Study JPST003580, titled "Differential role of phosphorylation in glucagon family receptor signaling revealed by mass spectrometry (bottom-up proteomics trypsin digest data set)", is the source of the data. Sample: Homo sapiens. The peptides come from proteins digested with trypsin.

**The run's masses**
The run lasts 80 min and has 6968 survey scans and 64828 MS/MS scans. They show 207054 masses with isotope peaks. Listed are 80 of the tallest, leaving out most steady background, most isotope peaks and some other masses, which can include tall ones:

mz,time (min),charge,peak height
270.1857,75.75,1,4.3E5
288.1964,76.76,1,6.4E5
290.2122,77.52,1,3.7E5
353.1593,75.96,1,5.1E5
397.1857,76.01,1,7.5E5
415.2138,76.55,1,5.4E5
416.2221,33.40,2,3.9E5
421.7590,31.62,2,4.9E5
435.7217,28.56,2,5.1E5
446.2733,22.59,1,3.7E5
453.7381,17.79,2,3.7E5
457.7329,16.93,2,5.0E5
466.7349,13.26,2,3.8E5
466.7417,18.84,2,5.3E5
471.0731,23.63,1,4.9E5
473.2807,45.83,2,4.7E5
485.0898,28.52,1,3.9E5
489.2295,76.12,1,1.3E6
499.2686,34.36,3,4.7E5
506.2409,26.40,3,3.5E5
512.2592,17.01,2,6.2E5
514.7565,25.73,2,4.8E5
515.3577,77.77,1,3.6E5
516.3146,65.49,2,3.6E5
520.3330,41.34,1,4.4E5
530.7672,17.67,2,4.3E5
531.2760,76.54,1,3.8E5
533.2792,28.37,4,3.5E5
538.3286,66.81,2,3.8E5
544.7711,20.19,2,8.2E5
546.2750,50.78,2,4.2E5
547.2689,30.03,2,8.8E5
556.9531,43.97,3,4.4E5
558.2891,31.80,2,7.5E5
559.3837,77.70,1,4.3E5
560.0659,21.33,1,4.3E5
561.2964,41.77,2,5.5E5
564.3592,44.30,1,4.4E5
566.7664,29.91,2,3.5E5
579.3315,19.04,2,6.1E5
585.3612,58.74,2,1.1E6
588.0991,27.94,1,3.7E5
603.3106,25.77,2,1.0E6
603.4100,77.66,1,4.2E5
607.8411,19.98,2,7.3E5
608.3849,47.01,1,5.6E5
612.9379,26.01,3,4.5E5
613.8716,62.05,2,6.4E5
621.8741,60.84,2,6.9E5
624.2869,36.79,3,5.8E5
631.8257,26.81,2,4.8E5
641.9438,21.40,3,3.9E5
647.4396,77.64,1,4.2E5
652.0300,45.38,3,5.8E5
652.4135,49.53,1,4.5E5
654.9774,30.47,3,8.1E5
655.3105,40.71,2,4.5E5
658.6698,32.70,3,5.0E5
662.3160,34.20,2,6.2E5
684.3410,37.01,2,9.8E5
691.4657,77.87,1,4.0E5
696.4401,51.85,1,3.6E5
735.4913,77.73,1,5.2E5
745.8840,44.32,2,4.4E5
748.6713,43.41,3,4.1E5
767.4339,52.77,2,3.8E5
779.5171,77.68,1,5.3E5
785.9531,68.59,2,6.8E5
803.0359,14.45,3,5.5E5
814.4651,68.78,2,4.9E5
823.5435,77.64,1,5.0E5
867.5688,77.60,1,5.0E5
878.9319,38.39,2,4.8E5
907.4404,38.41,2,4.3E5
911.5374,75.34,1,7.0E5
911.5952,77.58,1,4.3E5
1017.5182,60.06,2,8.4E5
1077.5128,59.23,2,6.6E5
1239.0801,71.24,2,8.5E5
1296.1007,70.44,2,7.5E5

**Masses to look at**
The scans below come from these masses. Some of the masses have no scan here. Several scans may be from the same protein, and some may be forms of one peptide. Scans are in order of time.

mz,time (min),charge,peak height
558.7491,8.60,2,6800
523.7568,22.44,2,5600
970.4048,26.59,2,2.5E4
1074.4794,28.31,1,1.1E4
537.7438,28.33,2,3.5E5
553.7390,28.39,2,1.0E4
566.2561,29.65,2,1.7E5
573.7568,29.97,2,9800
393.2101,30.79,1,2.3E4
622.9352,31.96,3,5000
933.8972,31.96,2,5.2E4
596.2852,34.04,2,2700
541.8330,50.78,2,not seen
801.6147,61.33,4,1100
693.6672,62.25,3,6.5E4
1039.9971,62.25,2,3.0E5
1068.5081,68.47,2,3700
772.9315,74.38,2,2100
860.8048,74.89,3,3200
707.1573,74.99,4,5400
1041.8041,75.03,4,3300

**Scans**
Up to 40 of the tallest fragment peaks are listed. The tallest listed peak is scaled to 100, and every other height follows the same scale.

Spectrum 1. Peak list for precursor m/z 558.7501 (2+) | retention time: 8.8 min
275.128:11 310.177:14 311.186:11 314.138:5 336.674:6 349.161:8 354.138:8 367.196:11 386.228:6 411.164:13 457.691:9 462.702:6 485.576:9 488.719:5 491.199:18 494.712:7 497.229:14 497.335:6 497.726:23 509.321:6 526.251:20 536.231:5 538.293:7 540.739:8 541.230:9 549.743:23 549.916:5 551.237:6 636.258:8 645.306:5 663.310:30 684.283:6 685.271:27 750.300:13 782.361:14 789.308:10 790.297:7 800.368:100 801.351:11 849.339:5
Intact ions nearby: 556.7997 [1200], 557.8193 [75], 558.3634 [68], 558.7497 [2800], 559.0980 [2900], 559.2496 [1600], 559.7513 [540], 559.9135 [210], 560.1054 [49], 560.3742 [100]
Putative peptide: no peptide assigned

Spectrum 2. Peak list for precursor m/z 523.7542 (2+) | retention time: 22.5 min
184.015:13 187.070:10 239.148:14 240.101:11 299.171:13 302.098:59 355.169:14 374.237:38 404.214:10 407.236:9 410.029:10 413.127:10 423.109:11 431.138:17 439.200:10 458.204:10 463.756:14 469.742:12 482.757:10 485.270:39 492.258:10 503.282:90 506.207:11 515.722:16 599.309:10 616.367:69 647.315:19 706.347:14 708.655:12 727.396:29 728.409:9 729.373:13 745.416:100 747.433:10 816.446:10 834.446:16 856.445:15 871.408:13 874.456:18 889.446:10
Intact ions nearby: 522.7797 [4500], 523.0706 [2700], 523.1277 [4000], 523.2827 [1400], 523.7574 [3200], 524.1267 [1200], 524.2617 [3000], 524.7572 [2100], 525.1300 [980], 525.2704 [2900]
Putative peptide: DGEEIEVQK
Probability correct: 0.99
Identified fragments:
  745.42 y6
  503.28 y4
  616.37 y5
  302.10 b3
  485.27 y4-H2O
  374.24 y3
  727.40 y6-H2O
  874.46 y7
  431.14 b4
  856.45 y7-H2O
  187.07 GE internal
  413.13 b4-H2O

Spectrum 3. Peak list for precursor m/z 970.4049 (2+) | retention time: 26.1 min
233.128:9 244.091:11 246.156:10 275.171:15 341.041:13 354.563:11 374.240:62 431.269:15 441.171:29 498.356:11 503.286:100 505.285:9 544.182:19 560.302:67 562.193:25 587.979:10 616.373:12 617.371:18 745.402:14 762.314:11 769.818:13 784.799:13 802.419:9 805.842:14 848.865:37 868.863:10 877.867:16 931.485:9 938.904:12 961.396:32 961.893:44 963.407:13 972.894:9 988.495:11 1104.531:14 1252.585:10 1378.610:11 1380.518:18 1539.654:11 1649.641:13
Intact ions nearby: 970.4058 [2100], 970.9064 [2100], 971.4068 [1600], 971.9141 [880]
Putative peptide: DASQC[+57.0215]QM[+15.9949]DGE[+57.0215]EIEVQK
Probability correct: 0.40
Other contenders: DASQC[+57.0215]QM[+15.9949]DGEE[+57.0215]IEVQK, probability 0.20; [+57.0215]-DASQC[+57.0215]QM[+15.9949]DGEEIEVQK, probability 0.10; other, probability 0.30
Same sequence; the site is what is uncertain.
Identified fragments (first sequence):
  503.29 y4
  374.24 y3
  961.89 parent-NH3++
  961.40 parent-H2O++
  562.19 b5
  544.18 b5-H2O
  275.17 y2
  745.40 y6
  769.82 y12++
  616.37 y5
  988.50 y8
  244.09 GE[+57.0215] internal
  1378.61 y11
  868.86 y14-NH3++
  931.49 y7

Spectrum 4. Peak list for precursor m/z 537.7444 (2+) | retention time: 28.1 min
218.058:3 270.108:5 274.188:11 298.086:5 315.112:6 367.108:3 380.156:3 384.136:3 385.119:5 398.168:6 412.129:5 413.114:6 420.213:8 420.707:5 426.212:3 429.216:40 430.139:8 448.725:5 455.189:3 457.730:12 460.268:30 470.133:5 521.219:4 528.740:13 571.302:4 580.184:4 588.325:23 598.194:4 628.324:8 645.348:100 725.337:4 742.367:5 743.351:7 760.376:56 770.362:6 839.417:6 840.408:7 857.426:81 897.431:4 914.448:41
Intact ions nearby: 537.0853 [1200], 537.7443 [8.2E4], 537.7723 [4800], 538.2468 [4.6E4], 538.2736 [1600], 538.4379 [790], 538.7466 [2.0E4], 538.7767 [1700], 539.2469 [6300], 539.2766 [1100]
Putative peptide: C[+57.0215]GPDGQWVR
Probability correct: 0.99
Identified fragments:
  645.35 y5
  857.43 y7
  760.38 y6
  914.45 y8
  429.22 y7++
  460.27 y3
  588.33 y4
  528.74 parent-H2O++
  457.73 y8++
  274.19 y2
  628.32 y5-NH3
  430.14 b4
  420.21 y7-H2O++
  743.35 y6-NH3
  840.41 y7-NH3
  315.11 b3
  398.17 PDGQ internal
  839.42 y7-H2O
  448.73 y8-H2O++
  420.71 y7-NH3++
  270.11 GPD internal
  742.37 y6-H2O
  412.13 b4-H2O
  571.30 y4-NH3
  598.19 b6-NH3
  897.43 y8-NH3
  218.06 b2

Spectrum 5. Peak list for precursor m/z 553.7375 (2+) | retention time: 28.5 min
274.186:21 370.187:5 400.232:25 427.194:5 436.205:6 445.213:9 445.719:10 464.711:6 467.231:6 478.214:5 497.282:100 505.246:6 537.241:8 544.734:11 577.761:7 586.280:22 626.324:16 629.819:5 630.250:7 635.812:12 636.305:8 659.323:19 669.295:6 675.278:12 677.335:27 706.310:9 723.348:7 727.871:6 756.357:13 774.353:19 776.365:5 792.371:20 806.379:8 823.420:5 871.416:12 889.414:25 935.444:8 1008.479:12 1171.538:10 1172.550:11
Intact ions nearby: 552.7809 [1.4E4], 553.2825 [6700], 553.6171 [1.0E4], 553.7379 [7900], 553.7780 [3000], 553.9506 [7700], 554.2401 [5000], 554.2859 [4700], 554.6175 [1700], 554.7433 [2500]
Compared with scan 4, this peptide measures about 31.99 Da heavier. The peaks in common include scan 4's y2. Moved by the same mass, divided by the ion's charge: that scan's y5 to 677.34, y7 to 889.41, y7++ to 445.21.
Putative peptide: C[+57.0215]GPDGQW[+31.9898]VR
Probability correct: 0.85
Other contenders: other, probability 0.15
Identified fragments:
  677.34 y5
  889.41 y7
  274.19 y2
  774.35 y6-H2O
  544.73 parent-H2O++
  445.21 y7++
  436.21 y7-H2O++
  464.71 y8-H2O++

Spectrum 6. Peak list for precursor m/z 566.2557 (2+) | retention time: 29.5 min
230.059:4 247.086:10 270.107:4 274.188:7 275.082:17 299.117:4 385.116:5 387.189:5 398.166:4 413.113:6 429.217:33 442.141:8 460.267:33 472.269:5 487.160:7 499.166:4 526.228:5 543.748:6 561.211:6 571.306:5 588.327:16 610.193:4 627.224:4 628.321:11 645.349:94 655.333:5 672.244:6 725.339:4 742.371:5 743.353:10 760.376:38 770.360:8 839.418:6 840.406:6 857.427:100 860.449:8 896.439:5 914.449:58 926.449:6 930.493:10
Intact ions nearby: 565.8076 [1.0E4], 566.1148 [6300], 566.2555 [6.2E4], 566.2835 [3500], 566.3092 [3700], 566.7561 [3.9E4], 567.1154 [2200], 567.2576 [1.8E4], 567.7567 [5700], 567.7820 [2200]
Relative to scan 4, this peptide measures about 57.02 Da heavier. Shared peaks include that scan's y2, y3, y4, y5, y6, y7, y7++ and y8. Moved by the same mass: that scan's b2 to 275.08, b4 to 487.16.
Putative peptide: [+57.0215]-C[+57.0215]GPDGQWVR
Probability correct: 0.90
Identified fragments:
  857.43 y7
  645.35 y5
  914.45 y8
  760.38 y6
  429.22 y7++
  460.27 y3
  275.08 b2
  588.33 y4
  628.32 y5-NH3
  743.35 y6-NH3
  247.09 a2
  487.16 b4
  274.19 y2
  840.41 y7-NH3
  839.42 y7-H2O
  672.24 b6
  742.37 y6-H2O
  896.44 y8-H2O
  571.31 y4-NH3
  398.17 PDGQ internal
  270.11 GPD internal

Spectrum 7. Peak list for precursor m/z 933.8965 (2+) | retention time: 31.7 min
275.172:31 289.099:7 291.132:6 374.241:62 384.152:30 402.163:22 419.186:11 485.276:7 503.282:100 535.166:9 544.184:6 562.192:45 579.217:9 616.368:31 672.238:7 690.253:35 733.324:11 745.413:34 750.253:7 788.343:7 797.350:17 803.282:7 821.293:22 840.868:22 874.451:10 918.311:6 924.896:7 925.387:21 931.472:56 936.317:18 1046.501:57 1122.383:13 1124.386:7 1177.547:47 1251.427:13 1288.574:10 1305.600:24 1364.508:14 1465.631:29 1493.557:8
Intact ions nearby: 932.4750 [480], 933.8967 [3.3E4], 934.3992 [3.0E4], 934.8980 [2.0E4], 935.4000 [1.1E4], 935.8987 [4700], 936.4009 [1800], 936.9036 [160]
Against scan 2, this peptide measures about 820.28 Da heavier. Recurring here: that scan's y3, y4, y5, y6 and y7. Shifted by that mass: that scan's b3 to 1122.38 (b10 here), b4 to 1251.43 (b11 here).
Putative peptide: DASQC[+57.0215]QMDGEEIEVQK
Probability correct: 0.99
Identified fragments:
  503.28 y4
  374.24 y3
  1046.50 y9
  931.47 y8
  1177.55 y10
  562.19 b5
  690.25 b6
  745.41 y6
  616.37 y5
  275.17 y2
  384.15 b4-H2O
  1465.63 y12
  1305.60 y11
  840.87 y14++
  821.29 b7
  402.16 b4
  925.39 parent-NH3++
  936.32 b8
  797.35 y13++
  1364.51 b12
  1122.38 b10
  1251.43 b11
  733.32 y12++
  874.45 y7
  1288.57 y11-NH3
  535.17 C[+57.0215]QMD internal
  1493.56 b13
  788.34 y13-H2O++
  803.28 b7-H2O
  672.24 b6-H2O
  924.90 parent-H2O++
  485.28 y4-H2O
  289.10 QC[+57.0215] internal
  918.31 b8-H2O
  544.18 b5-H2O

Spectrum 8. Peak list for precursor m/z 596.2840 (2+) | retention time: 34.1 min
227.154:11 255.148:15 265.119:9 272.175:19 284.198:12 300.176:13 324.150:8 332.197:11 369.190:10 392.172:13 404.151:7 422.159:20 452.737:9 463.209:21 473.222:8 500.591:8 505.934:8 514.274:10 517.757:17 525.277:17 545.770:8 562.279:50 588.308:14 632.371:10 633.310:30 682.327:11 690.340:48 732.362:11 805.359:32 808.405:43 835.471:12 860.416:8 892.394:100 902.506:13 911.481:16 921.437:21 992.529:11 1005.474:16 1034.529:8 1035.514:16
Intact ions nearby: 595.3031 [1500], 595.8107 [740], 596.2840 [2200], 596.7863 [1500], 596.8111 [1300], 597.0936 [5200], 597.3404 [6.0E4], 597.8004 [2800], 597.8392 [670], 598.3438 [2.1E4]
Putative peptide: WLSDGAVAGC[+57.0215]R
Probability correct: 0.99
Identified fragments:
  892.39 y9
  562.28 y5
  690.34 y7
  805.36 y8
  633.31 y6
  463.21 y4
  272.18 a2
  1005.47 y10
  392.17 y3
  300.18 b2
  369.19 b3-H2O

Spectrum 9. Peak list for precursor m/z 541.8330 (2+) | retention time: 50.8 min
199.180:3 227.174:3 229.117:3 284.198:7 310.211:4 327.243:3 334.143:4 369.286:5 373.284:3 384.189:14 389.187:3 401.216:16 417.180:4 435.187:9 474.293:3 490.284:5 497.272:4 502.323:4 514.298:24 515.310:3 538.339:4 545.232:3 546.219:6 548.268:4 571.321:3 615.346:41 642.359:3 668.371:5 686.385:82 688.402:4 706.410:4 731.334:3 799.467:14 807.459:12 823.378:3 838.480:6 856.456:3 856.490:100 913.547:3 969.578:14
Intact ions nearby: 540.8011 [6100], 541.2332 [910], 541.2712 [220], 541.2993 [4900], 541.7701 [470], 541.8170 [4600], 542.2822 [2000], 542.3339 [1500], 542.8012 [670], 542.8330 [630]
Putative peptide: LLGLATLPER
Probability correct: 0.99
Identified fragments:
  856.49 y8
  686.39 y6
  615.35 y5
  514.30 y4
  401.22 y3
  969.58 y9
  799.47 y7
  384.19 y3-NH3
  284.20 b3
  838.48 y8-H2O
  668.37 y6-H2O
  497.27 y4-NH3
  227.17 b2
  199.18 a2

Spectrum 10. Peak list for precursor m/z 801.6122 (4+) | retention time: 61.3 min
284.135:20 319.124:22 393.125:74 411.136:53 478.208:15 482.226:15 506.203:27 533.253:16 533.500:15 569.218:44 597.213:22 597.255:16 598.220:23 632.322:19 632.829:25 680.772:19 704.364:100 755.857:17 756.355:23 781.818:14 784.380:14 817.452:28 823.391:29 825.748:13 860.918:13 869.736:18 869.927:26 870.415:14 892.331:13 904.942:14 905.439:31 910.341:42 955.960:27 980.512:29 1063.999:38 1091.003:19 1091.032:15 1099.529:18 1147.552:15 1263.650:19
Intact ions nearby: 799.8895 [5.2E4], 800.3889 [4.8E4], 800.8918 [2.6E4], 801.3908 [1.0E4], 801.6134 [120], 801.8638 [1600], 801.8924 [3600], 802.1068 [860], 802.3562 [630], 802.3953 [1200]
Putative peptide: YSC[+57.0215]WPDTPANTTAN[+0.9840]ISC[+57.0215]PWYLPWHHK
Probability correct: 0.80
Other contenders: YSC[+57.0215]WPDTPAN[+0.9840]TTANISC[+57.0215]PWYLPWHHK, probability 0.05; other, probability 0.15
Same sequence; the site is what is uncertain.
Identified fragments (first sequence):
  704.36 y5
  393.13 b3-H2O
  411.14 b3
  569.22 a4
  910.34 b7
  905.44 y14++
  980.51 y7
  817.45 y6
  955.96 y15++
  869.93 y13++
  632.83 y9++ M+1
  756.36 y11++ M+1
  597.21 b4
  1263.65 y9
  632.32 y9++
  869.74 y22+++
  755.86 y11++
  1147.55 y19++
  482.23 PDTPA internal
  860.92 y13-H2O++
  892.33 b7-H2O

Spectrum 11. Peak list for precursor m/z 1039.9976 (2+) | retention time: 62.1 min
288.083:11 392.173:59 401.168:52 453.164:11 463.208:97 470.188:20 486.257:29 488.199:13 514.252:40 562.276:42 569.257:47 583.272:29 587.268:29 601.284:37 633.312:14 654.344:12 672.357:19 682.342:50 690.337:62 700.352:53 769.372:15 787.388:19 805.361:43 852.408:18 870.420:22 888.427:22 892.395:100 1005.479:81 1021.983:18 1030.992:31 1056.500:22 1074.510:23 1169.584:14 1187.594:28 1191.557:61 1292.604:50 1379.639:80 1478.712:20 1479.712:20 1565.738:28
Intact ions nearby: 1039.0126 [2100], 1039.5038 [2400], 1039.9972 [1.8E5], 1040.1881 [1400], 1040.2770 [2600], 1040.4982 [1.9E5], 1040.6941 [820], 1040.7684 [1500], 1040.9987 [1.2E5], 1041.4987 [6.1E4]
Compared with scan 8, the neutral mass is about 887.43 Da heavier. Shared peaks include that scan's y3, y4, y5, y6, y7, y8, y9 and y10. Shifted by that mass: that scan's b2 to 1187.59 (b11 here).
Putative peptide: IGDDLSVSTWLSDGAVAGC[+57.0215]R
Probability correct: 0.99
Identified fragments:
  892.40 y9
  463.21 y4
  1005.48 y10
  1379.64 y13
  690.34 y7
  1191.56 y11
  392.17 y3
  700.35 b7
  401.17 b4
  1292.60 y12
  682.34 b7-H2O
  805.36 y8
  562.28 y5
  514.25 b5
  601.28 b6
  1030.99 parent-H2O++
  583.27 b6-H2O
  486.26 a5
  1187.59 b11
  1565.74 y15
  1074.51 b10
  1056.50 b10-H2O
  870.42 b9-H2O
  888.43 b9
  1479.71 y14 M+1
  1478.71 y14
  672.36 a7
  787.39 b8
  769.37 b8-H2O
  633.31 y6
  1169.58 b11-H2O
  288.08 GDD internal

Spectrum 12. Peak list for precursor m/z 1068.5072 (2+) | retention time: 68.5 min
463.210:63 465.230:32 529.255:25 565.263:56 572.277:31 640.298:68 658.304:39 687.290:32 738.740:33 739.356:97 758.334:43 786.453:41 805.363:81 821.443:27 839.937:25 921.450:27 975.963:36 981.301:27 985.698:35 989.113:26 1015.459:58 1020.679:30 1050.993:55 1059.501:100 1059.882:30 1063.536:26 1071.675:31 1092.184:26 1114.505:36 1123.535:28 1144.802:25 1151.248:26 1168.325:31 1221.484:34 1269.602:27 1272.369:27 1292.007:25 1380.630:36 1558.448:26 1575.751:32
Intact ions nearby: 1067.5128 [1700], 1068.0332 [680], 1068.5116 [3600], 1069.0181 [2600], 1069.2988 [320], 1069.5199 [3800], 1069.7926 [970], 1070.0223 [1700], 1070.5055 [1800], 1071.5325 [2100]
Putative peptide: [+57.0215]-IGDDLSVSTWLSDGAVAGC[+57.0215]R
Probability correct: 0.40
Other contenders: other, probability 0.60
Identified fragments:
  1059.50 parent-H2O++
  739.36 b7-H2O
  805.36 y8
  640.30 b6-H2O
  463.21 y4
  658.30 b6

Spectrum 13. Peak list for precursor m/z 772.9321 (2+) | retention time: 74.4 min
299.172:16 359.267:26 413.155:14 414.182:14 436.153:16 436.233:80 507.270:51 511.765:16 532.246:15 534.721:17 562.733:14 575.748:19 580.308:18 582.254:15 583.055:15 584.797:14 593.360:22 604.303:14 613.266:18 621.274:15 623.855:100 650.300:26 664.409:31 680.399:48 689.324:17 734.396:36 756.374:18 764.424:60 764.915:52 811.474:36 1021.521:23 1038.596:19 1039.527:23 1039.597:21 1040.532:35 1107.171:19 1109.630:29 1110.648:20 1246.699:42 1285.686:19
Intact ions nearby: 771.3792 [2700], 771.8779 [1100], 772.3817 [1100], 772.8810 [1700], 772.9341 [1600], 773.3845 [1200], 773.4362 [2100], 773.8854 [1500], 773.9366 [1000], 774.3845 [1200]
Putative peptide: NAIHANLFASFVLK
Probability correct: 0.99
Identified fragments:
  623.86 y11++
  436.23 b4
  764.42 parent-NH3++
  507.27 b5
  680.40 y12++
  1246.70 y11
  811.47 y7
  734.40 b7
  664.41 y6
  1109.63 y10
  359.27 y3
  1039.53 b10
  1021.52 b10-H2O
  593.36 y5
  1039.60 y9 M+1
  1038.60 y9
  1285.69 b12
  299.17 b3
  511.77 b10-NH3++
  584.80 b11-H2O++

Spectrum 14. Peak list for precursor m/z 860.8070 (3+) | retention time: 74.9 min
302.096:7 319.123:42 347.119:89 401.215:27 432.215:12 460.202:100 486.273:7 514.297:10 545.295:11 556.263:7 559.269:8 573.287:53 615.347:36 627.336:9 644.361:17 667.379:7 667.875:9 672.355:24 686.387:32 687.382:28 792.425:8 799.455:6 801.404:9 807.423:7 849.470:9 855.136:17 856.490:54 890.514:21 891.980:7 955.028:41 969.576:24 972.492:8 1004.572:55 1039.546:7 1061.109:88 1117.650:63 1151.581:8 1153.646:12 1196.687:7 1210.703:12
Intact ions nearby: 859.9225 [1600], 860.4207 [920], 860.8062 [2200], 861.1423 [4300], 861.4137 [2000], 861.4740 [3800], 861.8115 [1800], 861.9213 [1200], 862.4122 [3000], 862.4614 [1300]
Against scan 9, this peptide measures about 1497.75 Da heavier. Recurring here: scan 9's y3, y4, y5, y6, y7, y8 and y9.
Putative peptide: C[+57.0215]WLLVEGLYLHNLLGLATLPER
Probability correct: 0.99
Identified fragments:
  460.20 b3
  347.12 b2
  1061.11 y19++
  1117.65 y20++
  1004.57 y18++
  856.49 y8
  573.29 b4
  319.12 a2
  955.03 y17++
  615.35 y5
  686.39 y6
  401.22 y3
  969.58 y9
  672.36 b5
  890.51 y16++
  644.36 a5
  855.14 parent-NH3+++
  432.22 a3
  1210.70 y21++
  545.30 a4
  514.30 y4
  667.88 y12++ M+1
  801.40 b6
  667.38 y12++
  1196.69 y11
  799.46 y7

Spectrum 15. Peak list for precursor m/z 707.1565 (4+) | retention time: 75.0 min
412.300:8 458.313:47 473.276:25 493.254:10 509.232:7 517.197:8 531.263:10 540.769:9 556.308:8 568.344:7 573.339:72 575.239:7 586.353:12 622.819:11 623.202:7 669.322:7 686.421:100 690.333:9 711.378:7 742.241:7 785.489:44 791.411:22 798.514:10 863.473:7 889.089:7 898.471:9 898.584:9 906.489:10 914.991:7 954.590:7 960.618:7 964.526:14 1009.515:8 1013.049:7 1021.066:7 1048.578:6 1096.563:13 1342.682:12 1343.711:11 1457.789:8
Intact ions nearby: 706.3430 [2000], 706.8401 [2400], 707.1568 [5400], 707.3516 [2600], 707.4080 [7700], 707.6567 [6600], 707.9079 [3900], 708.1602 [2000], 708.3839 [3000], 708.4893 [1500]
Putative peptide: [+57.0215]-NAIHANLFASFVLKASSVLVIDGLLR
Probability correct: 0.30
Other contenders: NAIH[+57.0215]ANLFASFVLKASSVLVIDGLLR, probability 0.10; other, probability 0.60
Same sequence; the site is what is uncertain.
Identified fragments (first sequence):
  686.42 y6
  573.34 y5
  458.31 y4
  785.49 y7
  791.41 b7
  964.53 b18++
  1096.56 b10
  1342.68 b12
  586.35 y11++
  493.25 b4
  906.49 b17-NH3++
  898.58 y8
  556.31 y5-NH3
  1009.52 b9
  914.99 b17++
  1021.07 b19++

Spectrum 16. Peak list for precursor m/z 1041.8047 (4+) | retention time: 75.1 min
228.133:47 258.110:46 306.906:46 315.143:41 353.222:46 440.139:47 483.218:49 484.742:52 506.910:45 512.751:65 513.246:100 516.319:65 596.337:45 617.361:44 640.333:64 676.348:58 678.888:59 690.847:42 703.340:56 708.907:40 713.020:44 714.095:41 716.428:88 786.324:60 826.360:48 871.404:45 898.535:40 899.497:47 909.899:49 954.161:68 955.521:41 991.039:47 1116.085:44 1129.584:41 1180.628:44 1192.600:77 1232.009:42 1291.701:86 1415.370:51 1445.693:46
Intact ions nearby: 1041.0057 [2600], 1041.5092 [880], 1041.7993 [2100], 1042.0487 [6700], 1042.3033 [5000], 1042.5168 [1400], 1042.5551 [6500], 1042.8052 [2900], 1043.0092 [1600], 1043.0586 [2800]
Putative peptide: none found

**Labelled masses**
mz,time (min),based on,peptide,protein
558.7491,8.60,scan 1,unlabelled,-
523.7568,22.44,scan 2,DGEEIEVQK,GCGR
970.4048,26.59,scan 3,DASQC[+57.0215]QM[+15.9949]DGE[+57.0215]EIEVQK (only a guess),"GCGR, if the peptide is right"
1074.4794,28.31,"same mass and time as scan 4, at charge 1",C[+57.0215]GPDGQWVR,GCGR
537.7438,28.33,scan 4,C[+57.0215]GPDGQWVR,GCGR
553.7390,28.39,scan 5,C[+57.0215]GPDGQW[+31.9898]VR,GCGR
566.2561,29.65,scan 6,[+57.0215]-C[+57.0215]GPDGQWVR,GCGR
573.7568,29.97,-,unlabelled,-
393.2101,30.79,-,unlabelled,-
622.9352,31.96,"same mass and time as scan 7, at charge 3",DASQC[+57.0215]QMDGEEIEVQK,GCGR
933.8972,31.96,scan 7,DASQC[+57.0215]QMDGEEIEVQK,GCGR
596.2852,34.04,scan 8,WLSDGAVAGC[+57.0215]R,GCGR
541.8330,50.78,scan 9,LLGLATLPER,GCGR
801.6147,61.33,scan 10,YSC[+57.0215]WPDTPANTTAN[+0.9840]ISC[+57.0215]PWYLPWHHK (site uncertain),GCGR
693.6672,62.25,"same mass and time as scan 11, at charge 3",IGDDLSVSTWLSDGAVAGC[+57.0215]R,GCGR
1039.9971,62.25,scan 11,IGDDLSVSTWLSDGAVAGC[+57.0215]R,GCGR
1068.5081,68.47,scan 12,[+57.0215]-IGDDLSVSTWLSDGAVAGC[+57.0215]R (only a guess),"GCGR, if the peptide is right"
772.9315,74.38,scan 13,NAIHANLFASFVLK,GCGR
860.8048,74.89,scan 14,C[+57.0215]WLLVEGLYLHNLLGLATLPER,GCGR
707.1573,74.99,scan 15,[+57.0215]-NAIHANLFASFVLKASSVLVIDGLLR (only a guess),"GCGR, if the peptide is right"
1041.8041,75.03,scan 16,unlabelled,-

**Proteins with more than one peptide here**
- Scans 2, 4, 5, 6, 7, 8, 9, 10, 11, 13 and 14: 9 peptides of Glucagon receptor (GCGR, P47871). These scans cover residues 65-90, 100-108, 117-132, 174-187, 206-225 and 240-261 of its 477 residues. Scans 3, 12 and 15 may belong here too.